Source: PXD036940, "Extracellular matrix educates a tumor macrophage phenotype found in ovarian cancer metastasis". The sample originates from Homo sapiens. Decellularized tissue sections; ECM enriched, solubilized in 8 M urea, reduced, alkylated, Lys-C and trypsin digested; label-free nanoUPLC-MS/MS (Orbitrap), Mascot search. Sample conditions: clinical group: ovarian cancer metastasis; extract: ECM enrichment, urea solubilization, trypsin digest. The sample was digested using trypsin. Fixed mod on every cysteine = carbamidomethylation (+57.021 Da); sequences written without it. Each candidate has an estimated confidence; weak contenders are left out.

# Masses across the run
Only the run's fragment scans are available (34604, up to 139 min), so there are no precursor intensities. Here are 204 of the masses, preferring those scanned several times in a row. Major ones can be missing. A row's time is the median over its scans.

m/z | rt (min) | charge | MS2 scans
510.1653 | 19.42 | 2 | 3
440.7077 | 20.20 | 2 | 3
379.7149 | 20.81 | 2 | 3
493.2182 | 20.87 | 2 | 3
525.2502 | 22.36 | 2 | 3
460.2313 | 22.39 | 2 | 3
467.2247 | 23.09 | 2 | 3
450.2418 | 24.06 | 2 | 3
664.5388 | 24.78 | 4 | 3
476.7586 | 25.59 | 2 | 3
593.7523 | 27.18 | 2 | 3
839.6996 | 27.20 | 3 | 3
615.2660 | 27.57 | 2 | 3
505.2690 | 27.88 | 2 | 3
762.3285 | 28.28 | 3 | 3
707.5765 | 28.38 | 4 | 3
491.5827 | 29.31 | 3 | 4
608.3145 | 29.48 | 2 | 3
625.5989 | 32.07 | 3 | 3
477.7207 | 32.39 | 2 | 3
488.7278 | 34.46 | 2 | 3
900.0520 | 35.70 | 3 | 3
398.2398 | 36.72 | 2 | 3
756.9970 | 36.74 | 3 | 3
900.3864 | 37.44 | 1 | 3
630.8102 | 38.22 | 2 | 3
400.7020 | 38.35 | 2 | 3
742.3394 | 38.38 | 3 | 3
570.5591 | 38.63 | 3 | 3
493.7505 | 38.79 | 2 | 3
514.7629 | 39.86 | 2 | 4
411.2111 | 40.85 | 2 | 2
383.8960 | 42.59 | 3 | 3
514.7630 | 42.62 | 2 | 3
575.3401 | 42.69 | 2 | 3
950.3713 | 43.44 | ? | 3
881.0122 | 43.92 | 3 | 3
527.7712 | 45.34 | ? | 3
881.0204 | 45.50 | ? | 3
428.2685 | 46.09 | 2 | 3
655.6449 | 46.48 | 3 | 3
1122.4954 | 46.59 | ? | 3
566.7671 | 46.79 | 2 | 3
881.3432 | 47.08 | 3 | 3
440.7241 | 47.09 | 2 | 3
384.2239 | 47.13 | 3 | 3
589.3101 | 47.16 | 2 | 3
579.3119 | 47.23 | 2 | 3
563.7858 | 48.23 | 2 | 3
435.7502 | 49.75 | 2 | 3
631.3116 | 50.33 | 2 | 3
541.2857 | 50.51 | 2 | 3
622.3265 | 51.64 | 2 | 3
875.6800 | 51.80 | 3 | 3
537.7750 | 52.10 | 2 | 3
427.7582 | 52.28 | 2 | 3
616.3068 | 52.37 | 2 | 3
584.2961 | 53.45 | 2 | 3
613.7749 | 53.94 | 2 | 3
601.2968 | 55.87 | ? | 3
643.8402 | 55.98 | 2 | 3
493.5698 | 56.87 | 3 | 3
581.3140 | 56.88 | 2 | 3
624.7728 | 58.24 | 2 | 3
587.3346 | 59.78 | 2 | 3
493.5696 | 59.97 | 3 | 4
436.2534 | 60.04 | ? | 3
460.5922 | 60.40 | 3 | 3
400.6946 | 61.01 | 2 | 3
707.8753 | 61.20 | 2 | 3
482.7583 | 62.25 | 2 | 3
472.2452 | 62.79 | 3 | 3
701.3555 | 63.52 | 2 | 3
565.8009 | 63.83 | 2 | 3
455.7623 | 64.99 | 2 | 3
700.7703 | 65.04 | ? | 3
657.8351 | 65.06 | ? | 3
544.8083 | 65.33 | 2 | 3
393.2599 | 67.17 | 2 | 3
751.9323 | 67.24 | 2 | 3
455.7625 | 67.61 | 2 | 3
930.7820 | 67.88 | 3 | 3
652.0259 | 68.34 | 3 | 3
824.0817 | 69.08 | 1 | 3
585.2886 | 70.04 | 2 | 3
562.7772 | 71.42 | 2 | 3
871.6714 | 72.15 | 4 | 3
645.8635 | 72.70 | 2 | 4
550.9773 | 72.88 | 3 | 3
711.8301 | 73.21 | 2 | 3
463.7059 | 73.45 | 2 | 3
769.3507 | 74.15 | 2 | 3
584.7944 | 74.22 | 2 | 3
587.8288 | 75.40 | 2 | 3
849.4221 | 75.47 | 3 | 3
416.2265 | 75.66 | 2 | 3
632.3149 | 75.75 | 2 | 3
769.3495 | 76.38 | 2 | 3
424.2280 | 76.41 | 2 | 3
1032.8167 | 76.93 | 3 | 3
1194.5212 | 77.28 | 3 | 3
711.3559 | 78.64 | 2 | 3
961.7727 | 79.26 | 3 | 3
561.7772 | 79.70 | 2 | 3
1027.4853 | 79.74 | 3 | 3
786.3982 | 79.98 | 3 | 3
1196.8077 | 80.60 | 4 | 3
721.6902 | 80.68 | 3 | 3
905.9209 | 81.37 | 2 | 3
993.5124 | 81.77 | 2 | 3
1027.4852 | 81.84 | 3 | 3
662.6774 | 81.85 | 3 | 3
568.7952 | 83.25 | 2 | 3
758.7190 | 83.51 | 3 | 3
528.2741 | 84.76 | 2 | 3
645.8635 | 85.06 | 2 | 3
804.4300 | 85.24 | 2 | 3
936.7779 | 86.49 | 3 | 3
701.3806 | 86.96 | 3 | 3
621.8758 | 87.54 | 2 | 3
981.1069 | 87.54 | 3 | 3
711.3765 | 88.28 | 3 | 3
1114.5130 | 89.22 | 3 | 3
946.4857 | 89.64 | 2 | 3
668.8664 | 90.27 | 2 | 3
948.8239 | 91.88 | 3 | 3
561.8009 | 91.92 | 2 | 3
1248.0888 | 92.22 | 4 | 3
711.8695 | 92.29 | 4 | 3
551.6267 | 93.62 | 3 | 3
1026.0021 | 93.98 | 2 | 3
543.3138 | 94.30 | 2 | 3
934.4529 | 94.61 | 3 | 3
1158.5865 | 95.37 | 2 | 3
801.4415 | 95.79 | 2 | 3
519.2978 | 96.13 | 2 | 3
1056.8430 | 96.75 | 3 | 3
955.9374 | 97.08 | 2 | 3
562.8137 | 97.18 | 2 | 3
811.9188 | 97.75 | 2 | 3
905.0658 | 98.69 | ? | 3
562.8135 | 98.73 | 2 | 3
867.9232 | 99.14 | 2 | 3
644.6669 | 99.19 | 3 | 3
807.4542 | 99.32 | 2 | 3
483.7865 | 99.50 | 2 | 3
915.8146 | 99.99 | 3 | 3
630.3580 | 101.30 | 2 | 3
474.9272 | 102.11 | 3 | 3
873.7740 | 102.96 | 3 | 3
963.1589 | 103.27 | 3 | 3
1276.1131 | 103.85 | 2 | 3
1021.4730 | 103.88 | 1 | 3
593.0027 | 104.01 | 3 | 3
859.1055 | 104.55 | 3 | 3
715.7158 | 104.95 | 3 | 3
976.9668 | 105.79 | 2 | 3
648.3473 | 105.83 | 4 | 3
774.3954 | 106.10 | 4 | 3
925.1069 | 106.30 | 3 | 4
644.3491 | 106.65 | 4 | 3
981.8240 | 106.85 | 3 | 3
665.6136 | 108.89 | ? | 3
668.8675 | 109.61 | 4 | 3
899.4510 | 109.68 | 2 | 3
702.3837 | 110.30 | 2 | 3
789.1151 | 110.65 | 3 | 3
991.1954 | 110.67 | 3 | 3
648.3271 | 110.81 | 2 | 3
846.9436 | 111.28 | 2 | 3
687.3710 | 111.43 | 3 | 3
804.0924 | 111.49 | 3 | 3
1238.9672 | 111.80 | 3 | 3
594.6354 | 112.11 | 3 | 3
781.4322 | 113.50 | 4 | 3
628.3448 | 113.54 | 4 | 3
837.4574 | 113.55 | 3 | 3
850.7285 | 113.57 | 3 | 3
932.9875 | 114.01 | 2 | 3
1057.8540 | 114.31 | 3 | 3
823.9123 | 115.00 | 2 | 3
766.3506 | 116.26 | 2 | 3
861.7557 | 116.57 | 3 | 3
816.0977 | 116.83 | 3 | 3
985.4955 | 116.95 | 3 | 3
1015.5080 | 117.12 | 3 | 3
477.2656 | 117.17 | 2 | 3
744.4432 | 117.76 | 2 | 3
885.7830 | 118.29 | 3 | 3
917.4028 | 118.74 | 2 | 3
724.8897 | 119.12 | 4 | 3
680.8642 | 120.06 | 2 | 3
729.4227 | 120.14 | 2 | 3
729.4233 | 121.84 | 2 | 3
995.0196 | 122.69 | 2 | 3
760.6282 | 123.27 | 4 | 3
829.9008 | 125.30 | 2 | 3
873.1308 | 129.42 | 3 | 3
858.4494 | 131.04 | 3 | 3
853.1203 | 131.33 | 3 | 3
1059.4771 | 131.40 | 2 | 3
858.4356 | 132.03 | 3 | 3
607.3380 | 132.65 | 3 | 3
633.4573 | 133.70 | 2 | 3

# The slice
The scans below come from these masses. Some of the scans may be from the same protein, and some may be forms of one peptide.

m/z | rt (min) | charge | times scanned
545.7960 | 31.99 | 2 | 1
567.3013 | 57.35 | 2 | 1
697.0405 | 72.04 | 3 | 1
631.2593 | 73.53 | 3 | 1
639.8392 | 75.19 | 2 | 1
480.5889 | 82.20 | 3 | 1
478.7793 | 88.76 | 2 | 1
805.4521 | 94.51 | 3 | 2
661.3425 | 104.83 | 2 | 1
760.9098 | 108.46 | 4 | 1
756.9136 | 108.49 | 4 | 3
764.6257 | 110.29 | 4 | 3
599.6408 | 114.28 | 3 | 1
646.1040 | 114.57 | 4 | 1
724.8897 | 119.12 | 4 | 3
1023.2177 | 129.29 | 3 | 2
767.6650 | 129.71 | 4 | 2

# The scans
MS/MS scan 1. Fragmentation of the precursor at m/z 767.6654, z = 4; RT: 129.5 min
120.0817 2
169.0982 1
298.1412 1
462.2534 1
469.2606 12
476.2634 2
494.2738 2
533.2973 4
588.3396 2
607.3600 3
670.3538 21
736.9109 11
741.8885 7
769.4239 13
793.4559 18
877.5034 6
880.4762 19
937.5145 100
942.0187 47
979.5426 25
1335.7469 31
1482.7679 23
Candidates:
1) [+43.0058]-LLSHCLLVTLAAHLPAEFTPAVHASLDK: less likely
Ions assigned: y4 (462.25), y5 (533.30), y6 (670.35), y7 (769.42), y9 (937.51), y9^2+ (469.26), y14 (1482.77), y14^2+ (741.89), b4 (494.27), b7 (880.48), b8 (979.54), b12 (1335.75), b13^2+ (736.91), b14^2+ (793.46), b16^2+ (877.50), b17^2+ (942.02), b4-H2O (476.26), b10-H2O^2+ (588.34), internal PA (169.10), internal PAE (298.14), Imm-F (120.08)

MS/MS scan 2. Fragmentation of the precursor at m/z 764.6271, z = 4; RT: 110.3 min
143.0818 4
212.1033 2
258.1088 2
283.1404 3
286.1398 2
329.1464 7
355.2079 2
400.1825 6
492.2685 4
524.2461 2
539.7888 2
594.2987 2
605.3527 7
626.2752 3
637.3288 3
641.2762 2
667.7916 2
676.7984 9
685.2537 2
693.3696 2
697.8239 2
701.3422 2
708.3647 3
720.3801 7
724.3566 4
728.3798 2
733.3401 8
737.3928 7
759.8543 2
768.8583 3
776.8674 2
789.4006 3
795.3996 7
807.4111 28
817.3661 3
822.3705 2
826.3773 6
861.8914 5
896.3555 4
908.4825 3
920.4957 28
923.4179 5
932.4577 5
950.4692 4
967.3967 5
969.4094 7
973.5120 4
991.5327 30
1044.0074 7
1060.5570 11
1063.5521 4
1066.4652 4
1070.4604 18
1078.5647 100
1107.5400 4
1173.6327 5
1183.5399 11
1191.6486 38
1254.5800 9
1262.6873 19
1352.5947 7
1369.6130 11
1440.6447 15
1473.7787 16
Candidates:
1) [+43.0058]-VADALTNAVAHVDDM[+15.9949]PNALSALSDLHAHK: more likely than not
Ions assigned: y3 (355.21), y4 (492.27), y5 (605.35), y6 (720.38), y7 (807.41), y8 (920.50), y9 (991.53), y10 (1078.56), y10^2+ (539.79), y11 (1191.65), y12 (1262.69), y14 (1473.78), y14^2+ (737.39), y19^2+ (1044.01), b1 (143.08), b3 (329.15), b4 (400.18), y7-H2O (789.40), y10-H2O (1060.56), y11-H2O (1173.63), internal PN (212.10), internal ADA (258.11), internal PNA (283.14)

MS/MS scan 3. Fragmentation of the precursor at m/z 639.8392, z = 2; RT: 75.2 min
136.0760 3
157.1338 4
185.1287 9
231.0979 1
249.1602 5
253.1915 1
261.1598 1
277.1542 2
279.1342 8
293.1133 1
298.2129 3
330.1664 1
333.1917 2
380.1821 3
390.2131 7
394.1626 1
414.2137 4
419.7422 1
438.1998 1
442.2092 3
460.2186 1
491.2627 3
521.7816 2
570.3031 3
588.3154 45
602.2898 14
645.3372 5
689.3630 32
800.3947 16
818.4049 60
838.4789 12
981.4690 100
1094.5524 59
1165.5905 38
Candidates:
1) IALYETPTGWK: almost certain
Ions assigned: y2 (333.19), y3 (390.21), y4 (491.26), y5 (588.32), y6 (689.36), y7 (818.40), y8 (981.47), y9 (1094.55), y10 (1165.59), b2 (185.13), b3 (298.21), y5-H2O (570.30), y7-H2O (800.39), a2 (157.13), internal ET (231.10), internal LY-CO (249.16), internal LY (277.15), internal YE (293.11), internal YET (394.16), internal PTGW (442.21), Imm-Y (136.08)

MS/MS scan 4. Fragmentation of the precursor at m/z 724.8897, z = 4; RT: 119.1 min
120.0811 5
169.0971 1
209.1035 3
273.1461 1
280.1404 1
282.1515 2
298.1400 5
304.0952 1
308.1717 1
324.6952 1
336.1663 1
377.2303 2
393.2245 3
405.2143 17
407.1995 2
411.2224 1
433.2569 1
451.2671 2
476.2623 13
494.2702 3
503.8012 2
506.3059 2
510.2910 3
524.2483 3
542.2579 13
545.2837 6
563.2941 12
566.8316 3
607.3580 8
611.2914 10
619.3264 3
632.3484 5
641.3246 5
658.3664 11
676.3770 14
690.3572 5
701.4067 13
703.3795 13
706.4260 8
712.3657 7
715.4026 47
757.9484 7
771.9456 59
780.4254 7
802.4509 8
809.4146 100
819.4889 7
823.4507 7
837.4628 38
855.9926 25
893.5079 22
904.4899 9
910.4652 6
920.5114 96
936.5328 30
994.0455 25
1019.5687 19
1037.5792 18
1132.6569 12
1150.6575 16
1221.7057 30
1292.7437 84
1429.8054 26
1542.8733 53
Candidates:
1) LLSHCLLVTLAAHLPAEFTPAVHASLD: almost certain
Ions assigned: y5 (542.26), y6 (641.32), y7 (712.37), y8 (809.41), y8^2+ (405.21), y9 (910.47), b4 (451.27), b5 (611.29), b7 (837.46), b8 (936.53), b9 (1037.58), b10 (1150.66), b11 (1221.71), b12 (1292.74), b13 (1429.81), b13^2+ (715.40), b14 (1542.87), b14^2+ (771.95), b16^2+ (855.99), b17^2+ (920.51), b18^2+ (994.05), y5-H2O (524.25), b4-H2O (433.26), b9-H2O (1019.57), b9-H2O^2+ (510.29), b10-H2O (1132.66), b10-H2O^2+ (566.83), internal PA (169.10), internal AH (209.10), internal AAH (280.14), internal PAE (298.14), internal AVH (308.17), internal LAAH (393.22), internal LPAE (411.22), internal PAVHA (476.26), internal PAVHAS (563.29), Imm-F (120.08)

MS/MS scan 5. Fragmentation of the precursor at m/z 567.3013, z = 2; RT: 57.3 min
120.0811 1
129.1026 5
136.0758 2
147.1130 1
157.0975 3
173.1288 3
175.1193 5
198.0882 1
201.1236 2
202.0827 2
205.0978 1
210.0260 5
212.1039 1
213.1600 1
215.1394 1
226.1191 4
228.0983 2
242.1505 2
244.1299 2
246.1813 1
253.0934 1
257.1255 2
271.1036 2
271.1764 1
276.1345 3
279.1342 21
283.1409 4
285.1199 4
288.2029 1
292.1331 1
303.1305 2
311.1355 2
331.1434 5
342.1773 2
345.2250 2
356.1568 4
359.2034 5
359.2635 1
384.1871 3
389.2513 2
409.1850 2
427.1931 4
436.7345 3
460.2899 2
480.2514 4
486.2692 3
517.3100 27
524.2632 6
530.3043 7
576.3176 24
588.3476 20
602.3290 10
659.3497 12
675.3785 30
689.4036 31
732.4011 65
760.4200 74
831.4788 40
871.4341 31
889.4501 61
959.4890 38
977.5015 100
Candidates:
1) [+43.0058]-LSGTGSAGATIR: highly likely
Ions assigned: y1 (175.12), y2 (288.20), y3 (389.25), y4 (460.29), y5 (517.31), y6 (588.35), y7 (675.38), y8 (732.40), y11 (977.50), b1 (157.10), b2 (244.13), b11 (959.49), y2-NH3 (271.18), y10-H2O^2+ (436.73), y11-H2O^2+ (480.25), b2-H2O (226.12), b3-H2O (283.14), b4-H2O (384.19), a1 (129.10), internal TI (215.14), internal SGTG (303.13)

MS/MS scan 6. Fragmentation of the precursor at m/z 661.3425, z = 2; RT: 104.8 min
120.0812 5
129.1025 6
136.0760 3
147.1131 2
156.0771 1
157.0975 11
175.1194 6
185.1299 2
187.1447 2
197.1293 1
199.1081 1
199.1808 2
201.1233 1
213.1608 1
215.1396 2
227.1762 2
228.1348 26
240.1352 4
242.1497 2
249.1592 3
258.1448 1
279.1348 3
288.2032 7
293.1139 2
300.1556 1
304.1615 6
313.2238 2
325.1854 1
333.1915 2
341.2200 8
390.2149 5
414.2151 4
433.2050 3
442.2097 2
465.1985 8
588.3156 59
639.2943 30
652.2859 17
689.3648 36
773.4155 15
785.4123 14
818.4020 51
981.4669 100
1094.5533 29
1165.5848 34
Against scan 3, this peptide measures about 43.01 Da heavier. Shared peaks include scan 3's y2, y3, y5, y6, y7, y8, y9 and y10. Moved by the same mass: scan 3's b2 to 228.13, b3 to 341.22.
Candidates:
1) [+43.0058]-IALYETPTGWK: highly likely
Ions assigned: y1 (147.11), y2 (333.19), y3 (390.21), y5 (588.32), y6 (689.36), y7 (818.40), y8 (981.47), y9 (1094.55), y10 (1165.58), b1 (157.10), b2 (228.13), b3 (341.22), a1 (129.10), a3 (313.22), internal AL (185.13), internal TP (199.11), internal YE (293.11), internal TPT (300.16), internal PTGW (442.21), Imm-Y (136.08)

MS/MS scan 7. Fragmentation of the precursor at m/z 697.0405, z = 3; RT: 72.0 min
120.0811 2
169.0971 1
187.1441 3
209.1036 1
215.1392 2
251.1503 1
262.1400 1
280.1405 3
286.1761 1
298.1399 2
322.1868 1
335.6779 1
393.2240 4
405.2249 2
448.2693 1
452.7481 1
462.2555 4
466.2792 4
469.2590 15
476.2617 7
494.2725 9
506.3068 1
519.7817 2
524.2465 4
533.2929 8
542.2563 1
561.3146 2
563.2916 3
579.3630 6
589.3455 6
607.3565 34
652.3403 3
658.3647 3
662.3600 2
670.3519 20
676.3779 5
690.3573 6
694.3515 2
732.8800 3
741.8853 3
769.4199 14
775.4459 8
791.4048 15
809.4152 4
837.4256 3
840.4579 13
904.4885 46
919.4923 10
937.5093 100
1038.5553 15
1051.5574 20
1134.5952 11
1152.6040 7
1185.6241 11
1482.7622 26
Candidates:
1) TLAAHLPAEFTPAVHASLDK: almost certain
Ions assigned: y2 (262.14), y4 (462.26), y5 (533.29), y6 (670.35), y6^2+ (335.68), y7 (769.42), y8 (840.46), y9 (937.51), y9^2+ (469.26), y10 (1038.56), y10^2+ (519.78), y11 (1185.62), y14 (1482.76), y14^2+ (741.89), b2 (215.14), b3 (286.18), b5 (494.27), b6 (607.36), b8 (775.45), b9 (904.49), b9^2+ (452.75), b10 (1051.56), b11 (1152.60), y6-H2O (652.34), y9-H2O (919.49), y14-H2O^2+ (732.88), b5-H2O (476.26), b6-H2O (589.35), b11-H2O (1134.60), a2 (187.14), a5 (466.28), a6 (579.36), internal PA (169.10), internal AH (209.10), internal HL (251.15), internal AAH (280.14), internal PAE (298.14), internal AHL (322.19), internal LAAH (393.22), internal PAVH (405.22), internal PAVHAS (563.29), Imm-F (120.08)

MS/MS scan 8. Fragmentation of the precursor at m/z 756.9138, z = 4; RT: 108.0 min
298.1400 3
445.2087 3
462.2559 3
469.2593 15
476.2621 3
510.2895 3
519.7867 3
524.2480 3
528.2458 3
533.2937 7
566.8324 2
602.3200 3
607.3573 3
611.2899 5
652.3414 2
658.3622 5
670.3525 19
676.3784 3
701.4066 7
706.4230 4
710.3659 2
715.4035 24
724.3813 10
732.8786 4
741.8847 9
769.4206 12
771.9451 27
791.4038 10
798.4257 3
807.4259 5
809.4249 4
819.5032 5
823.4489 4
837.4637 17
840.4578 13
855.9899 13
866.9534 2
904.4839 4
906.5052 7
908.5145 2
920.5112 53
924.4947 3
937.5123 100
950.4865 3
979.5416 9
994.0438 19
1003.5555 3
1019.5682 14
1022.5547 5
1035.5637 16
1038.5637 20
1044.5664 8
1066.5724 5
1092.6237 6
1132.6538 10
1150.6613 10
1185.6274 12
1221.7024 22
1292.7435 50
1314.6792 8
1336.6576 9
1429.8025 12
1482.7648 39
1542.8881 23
Compared with scan 4, this peptide measures about 128.10 Da heavier. Shared peaks include scan 4's b12, b13, b13^2+, b14, b14^2+, b16^2+, b17^2+ and b18^2+. Moved by the same mass, divided by the ion's charge: that scan's y5 to 670.35 (y6 here), y6 to 769.42 (y7 here), y7 to 840.46 (y8 here), y8 to 937.51 (y9 here), y8^2+ to 469.26 (y9^2+ here).
Candidates:
1) LLSHCLLVTLAAHLPAEFTPAVHASLDK: almost certain
Ions assigned: y4 (462.26), y5 (533.29), y6 (670.35), y7 (769.42), y8 (840.46), y9 (937.51), y9^2+ (469.26), y10 (1038.56), y10^2+ (519.79), y11 (1185.63), y12 (1314.68), y14 (1482.76), y14^2+ (741.88), y15^2+ (798.43), y16^2+ (866.95), y25^3+ (904.48), b6 (724.38), b7 (837.46), b10 (1150.66), b11 (1221.70), b12 (1292.74), b13 (1429.80), b13^2+ (715.40), b14 (1542.89), b14^2+ (771.95), b16^2+ (855.99), b17^2+ (920.51), b18^2+ (994.04), b19^2+ (1044.57), y6-H2O (652.34), y14-H2O^2+ (732.88), b9-H2O (1019.57), b9-H2O^2+ (510.29), b10-H2O (1132.65), b10-H2O^2+ (566.83), b19-H2O^2+ (1035.56), internal PAE (298.14), internal PAEF (445.21), internal PAVHA (476.26)

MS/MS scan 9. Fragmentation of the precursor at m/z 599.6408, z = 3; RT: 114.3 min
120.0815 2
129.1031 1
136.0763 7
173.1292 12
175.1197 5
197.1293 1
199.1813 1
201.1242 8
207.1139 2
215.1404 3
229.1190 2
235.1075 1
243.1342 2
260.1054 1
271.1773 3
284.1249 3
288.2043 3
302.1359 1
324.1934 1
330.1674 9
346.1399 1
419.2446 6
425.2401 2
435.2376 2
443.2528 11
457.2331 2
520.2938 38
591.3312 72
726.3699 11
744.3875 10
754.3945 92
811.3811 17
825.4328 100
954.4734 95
Candidates:
1) TVEIVDSVEAYATMLR: almost certain
Ions assigned: y1 (175.12), y2 (288.20), y3 (419.24), y4 (520.29), y5 (591.33), y6 (754.39), y7 (825.43), y8 (954.47), b2 (201.12), b3 (330.17), b4 (443.25), b7 (744.39), y2-NH3 (271.18), b4-H2O (425.24), b7-H2O (726.37), a2 (173.13), internal AY-CO (207.11), internal EI-CO (215.14), internal VE (229.12), internal AY (235.11), internal EI (243.13), internal VDS-H2O (284.12), internal VDS (302.14), internal EIVD (457.23), Imm-Y (136.08)

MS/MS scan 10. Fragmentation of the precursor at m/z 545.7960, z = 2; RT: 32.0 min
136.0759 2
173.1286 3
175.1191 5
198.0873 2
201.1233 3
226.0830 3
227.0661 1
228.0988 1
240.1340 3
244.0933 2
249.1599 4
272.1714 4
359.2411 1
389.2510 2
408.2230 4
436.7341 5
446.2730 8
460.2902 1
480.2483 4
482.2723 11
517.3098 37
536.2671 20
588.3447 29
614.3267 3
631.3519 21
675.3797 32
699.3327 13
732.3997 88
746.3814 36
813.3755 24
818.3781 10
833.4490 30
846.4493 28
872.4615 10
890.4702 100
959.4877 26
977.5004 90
Compared with scan 5, this peptide measures about 43.01 Da lighter. The peaks in common include scan 5's y1, y3, y4, y5, y6, y7, y8 and y11. Moved by the same mass: scan 5's b2 to 201.12.
Candidates:
1) LSGTGSAGATIR: almost certain
Ions assigned: y1 (175.12), y3 (389.25), y4 (460.29), y5 (517.31), y6 (588.34), y7 (675.38), y8 (732.40), y9 (833.45), y10 (890.47), y11 (977.50), b2 (201.12), y9-H2O^2+ (408.22), y10-H2O (872.46), y10-H2O^2+ (436.73), y11-H2O (959.49), y11-H2O^2+ (480.25), b3-H2O (240.13), a2 (173.13)

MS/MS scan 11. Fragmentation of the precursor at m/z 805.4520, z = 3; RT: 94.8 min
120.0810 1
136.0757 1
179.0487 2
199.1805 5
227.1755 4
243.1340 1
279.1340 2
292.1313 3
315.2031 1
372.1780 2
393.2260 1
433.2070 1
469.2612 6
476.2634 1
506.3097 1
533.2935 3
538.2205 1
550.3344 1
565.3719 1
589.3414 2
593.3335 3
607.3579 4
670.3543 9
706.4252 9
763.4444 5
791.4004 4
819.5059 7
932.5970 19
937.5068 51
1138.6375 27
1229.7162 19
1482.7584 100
Against scan 7, this peptide measures about 325.23 Da heavier. Shared peaks include that scan's y5, y6, y9, y9^2+ and y14. Shifted by that mass: scan 7's b5 to 819.51 (b8 here), b6 to 932.60 (b9 here), b9 to 1229.72 (b12 here).
Candidates:
1) LLVTLAAHLPAEFTPAVHASLDK: highly likely
Ions assigned: y5 (533.29), y6 (670.35), y9 (937.51), y9^2+ (469.26), y14 (1482.76), b2 (227.18), b8 (819.51), b9 (932.60), b12 (1229.72), a2 (199.18), internal LAAH (393.23), internal PAVHA (476.26), Imm-F (120.08)

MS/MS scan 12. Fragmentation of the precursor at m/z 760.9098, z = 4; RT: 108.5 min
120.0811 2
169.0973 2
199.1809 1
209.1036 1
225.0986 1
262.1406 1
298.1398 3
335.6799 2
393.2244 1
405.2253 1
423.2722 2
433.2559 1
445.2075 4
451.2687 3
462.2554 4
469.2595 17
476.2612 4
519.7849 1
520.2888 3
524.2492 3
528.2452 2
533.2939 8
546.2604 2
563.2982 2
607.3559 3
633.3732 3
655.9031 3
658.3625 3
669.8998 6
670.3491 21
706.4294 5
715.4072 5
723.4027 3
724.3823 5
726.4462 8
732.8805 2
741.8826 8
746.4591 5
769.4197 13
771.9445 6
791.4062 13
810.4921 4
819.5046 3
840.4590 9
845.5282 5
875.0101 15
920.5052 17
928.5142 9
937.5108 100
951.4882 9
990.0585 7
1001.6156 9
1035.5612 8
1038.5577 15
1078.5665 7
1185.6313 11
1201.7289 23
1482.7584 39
Candidates:
1) LLSHCLLVTLAAH[+15.9949]LPAEFTPAVHASLDK: less likely
Ions assigned: y2 (262.14), y4 (462.26), y5 (533.29), y6 (670.35), y6^2+ (335.68), y7 (769.42), y8 (840.46), y9 (937.51), y9^2+ (469.26), y10 (1038.56), y10^2+ (519.78), y11 (1185.63), y14 (1482.76), y14^2+ (741.88), b4 (451.27), b6 (724.38), b13^2+ (723.40), b17^2+ (928.51), y14-H2O^2+ (732.88), b4-H2O (433.26), a2 (199.18), a4 (423.27), internal PA (169.10), internal HA (209.10), internal SH (225.10), internal PAE (298.14), internal PAVH (405.23), internal PAEF (445.21), internal PAVHA (476.26), internal PAEFT (546.26), internal PAVHAS (563.30), Imm-F (120.08)

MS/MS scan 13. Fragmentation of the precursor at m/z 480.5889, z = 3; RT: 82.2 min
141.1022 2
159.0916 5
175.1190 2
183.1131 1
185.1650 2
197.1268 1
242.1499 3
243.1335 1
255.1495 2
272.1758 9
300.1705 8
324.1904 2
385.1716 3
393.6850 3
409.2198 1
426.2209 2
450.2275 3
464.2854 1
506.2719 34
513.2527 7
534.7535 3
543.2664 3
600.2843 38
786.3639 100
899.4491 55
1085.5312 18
Candidates:
1) AAVLWLWSSHNR: almost certain
Ions assigned: y1 (175.12), y3 (426.22), y4 (513.25), y5 (600.28), y6 (786.36), y6^2+ (393.69), y7 (899.45), y7^2+ (450.23), y8 (1085.53), y8^2+ (543.27), b3 (242.15), y6-NH3^2+ (385.17), y8-NH3^2+ (534.75), internal LW-CO (272.18), internal LW (300.17), Imm-W (159.09)

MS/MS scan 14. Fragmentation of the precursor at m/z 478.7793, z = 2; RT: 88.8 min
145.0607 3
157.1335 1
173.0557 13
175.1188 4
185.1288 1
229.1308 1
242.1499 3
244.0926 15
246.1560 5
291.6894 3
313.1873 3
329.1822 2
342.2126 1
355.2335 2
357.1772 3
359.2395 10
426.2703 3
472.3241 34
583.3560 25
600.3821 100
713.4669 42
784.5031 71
Candidates:
1) [+43.0058]-EAIQLIAR: highly likely
Ions assigned: y1 (175.12), y2 (246.16), y3 (359.24), y4 (472.32), y5 (600.38), y6 (713.47), y7 (784.50), b1 (173.06), b2 (244.09), b3 (357.18), y2-NH3 (229.13), y3-NH3 (342.21), y5-NH3 (583.36), a1 (145.06), a3 (329.18), internal AI-CO (157.13), internal AI (185.13), internal IQ (242.15), internal AIQ (313.19), internal IQL (355.23), internal AIQL (426.27)

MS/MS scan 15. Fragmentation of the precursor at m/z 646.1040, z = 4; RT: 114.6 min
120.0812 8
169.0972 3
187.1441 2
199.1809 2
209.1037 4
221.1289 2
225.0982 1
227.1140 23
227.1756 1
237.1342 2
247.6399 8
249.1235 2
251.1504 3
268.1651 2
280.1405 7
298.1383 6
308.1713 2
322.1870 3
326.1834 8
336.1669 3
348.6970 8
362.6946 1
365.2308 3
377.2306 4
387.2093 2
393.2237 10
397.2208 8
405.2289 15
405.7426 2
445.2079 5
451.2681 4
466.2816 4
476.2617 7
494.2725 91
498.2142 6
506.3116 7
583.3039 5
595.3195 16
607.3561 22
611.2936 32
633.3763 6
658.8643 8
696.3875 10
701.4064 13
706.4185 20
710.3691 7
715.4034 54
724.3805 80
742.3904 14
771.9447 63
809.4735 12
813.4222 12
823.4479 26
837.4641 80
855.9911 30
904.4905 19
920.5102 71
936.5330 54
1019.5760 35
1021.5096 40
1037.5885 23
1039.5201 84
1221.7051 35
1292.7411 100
Against scan 4, this peptide measures about 315.14 Da lighter. Recurring here: that scan's b8, b9, b11, b12, b13^2+, b14^2+, b16^2+ and b17^2+. Shifted by that mass, divided by the ion's charge: scan 4's y5 to 227.11 (y2 here), y6 to 326.18 (y3 here), y7 to 397.22 (y4 here), y8 to 494.27 (y5 here), y8^2+ to 247.64 (y5^2+ here).
Candidates:
1) LLSHCLLVTLAAHLPAEFTPAVHA: almost certain
Ions assigned: y2 (227.11), y3 (326.18), y4 (397.22), y5 (494.27), y5^2+ (247.64), y6 (595.32), y7 (742.39), y10 (1039.52), b2 (227.18), b4 (451.27), b5 (611.29), b6 (724.38), b6^2+ (362.69), b7 (837.46), b8 (936.53), b9 (1037.59), b11 (1221.71), b12 (1292.74), b13^2+ (715.40), b14^2+ (771.94), b16^2+ (855.99), b17^2+ (920.51), y2-H2O (209.10), y3-H2O (308.17), y10-H2O (1021.51), b9-H2O (1019.58), a2 (199.18), a5 (583.30), a6 (696.39), a7 (809.47), internal PA (169.10), internal FT-CO (221.13), internal SH (225.10), internal VH (237.13), internal FT (249.12), internal HL (251.15), internal PAV (268.17), internal AAH (280.14), internal PAE (298.14), internal AHL (322.19), internal CLL (387.21), internal LAAH (393.22), internal PAEF (445.21), internal LSHC (498.21), Imm-F (120.08)

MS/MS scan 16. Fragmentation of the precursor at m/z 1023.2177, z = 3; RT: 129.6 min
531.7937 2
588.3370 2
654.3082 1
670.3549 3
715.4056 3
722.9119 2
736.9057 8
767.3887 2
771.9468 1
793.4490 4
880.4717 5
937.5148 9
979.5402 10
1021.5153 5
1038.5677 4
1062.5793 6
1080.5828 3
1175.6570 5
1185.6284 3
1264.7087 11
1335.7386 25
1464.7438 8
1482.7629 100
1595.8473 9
Candidates:
1) [+43.0058]-LLSHCLLVTLAAHLPAEFTPAVHASLDK: less likely
Ions assigned: y6 (670.35), y9 (937.51), y10 (1038.57), y11 (1185.63), y14 (1482.76), y15 (1595.85), b5 (654.31), b6 (767.39), b7 (880.47), b8 (979.54), b9 (1080.58), b11 (1264.71), b12 (1335.74), b13^2+ (736.91), b14^2+ (793.45), y14-H2O (1464.74), b9-H2O (1062.58), b9-H2O^2+ (531.79), b10-H2O (1175.66), b10-H2O^2+ (588.34)

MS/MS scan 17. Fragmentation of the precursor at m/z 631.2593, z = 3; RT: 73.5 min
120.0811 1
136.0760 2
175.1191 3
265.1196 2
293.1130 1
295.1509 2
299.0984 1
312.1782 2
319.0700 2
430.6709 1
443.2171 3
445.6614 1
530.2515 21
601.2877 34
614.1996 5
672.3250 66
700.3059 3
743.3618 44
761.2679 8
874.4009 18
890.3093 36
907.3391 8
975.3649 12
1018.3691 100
Candidates:
1) [+43.0058]-DCASHFEQMAAASMHR: highly likely
Ions assigned: y1 (175.12), y2 (312.18), y3 (443.22), y4 (530.25), y5 (601.29), y6 (672.33), y7 (743.36), y8 (874.40), b2 (319.07), b5 (614.20), b6 (761.27), b7 (890.31), b7^2+ (445.66), b8 (1018.37), y2-NH3 (295.15), Imm-F (120.08)

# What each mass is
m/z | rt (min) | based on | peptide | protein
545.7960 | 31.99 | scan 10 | LSGTGSAGATIR | PGM1
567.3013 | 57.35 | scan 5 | [+43.0058]-LSGTGSAGATIR | PGM1
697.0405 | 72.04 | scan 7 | TLAAHLPAEFTPAVHASLDK | HBA1 (or a close relative)
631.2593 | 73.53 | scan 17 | [+43.0058]-DCASHFEQMAAASMHR | QSOX1
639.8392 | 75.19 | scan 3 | IALYETPTGWK | PGM1
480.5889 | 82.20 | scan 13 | AAVLWLWSSHNR | QSOX1
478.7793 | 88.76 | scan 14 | [+43.0058]-EAIQLIAR | PGM1
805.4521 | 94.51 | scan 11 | LLVTLAAHLPAEFTPAVHASLDK | HBA1 (or a close relative)
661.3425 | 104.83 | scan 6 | [+43.0058]-IALYETPTGWK | PGM1
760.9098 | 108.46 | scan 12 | LLSHCLLVTLAAH[+15.9949]LPAEFTPAVHASLDK (only a guess) | HBA1 (or a close relative), if the peptide is right
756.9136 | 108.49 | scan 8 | LLSHCLLVTLAAHLPAEFTPAVHASLDK | HBA1 (or a close relative)
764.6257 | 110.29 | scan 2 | [+43.0058]-VADALTNAVAHVDDM[+15.9949]PNALSALSDLHAHK (uncertain) | HBA1 (or a close relative), if the peptide is right
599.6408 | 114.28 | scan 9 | TVEIVDSVEAYATMLR | PGM1
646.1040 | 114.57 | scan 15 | LLSHCLLVTLAAHLPAEFTPAVHA | HBA1 (or a close relative)
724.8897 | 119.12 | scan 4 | LLSHCLLVTLAAHLPAEFTPAVHASLD | HBA1 (or a close relative)
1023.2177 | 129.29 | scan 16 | [+43.0058]-LLSHCLLVTLAAHLPAEFTPAVHASLDK (only a guess) | HBA1 (or a close relative), if the peptide is right
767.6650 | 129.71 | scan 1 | [+43.0058]-LLSHCLLVTLAAHLPAEFTPAVHASLDK (only a guess) | HBA1 (or a close relative), if the peptide is right

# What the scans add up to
- Scans 3, 5, 6, 9, 10 and 14: 4 peptides of Phosphoglucomutase-1 (PGM1, P36871). These scans cover residues 69-76, 185-200, 350-360 and 504-515 of its 562 residues.
- Scans 4, 7, 8, 11 and 15: 5 peptides of Hemoglobin subunit alpha (HBA1, P69905). These scans cover residues 101-128 of its 142 residues. Scans 1, 2, 12 and 16 may belong here too.
- Scans 13 and 17: 2 peptides of Sulfhydryl oxidase 1 (QSOX1, O00391). These scans cover residues 451-466 and 472-483 of its 747 residues.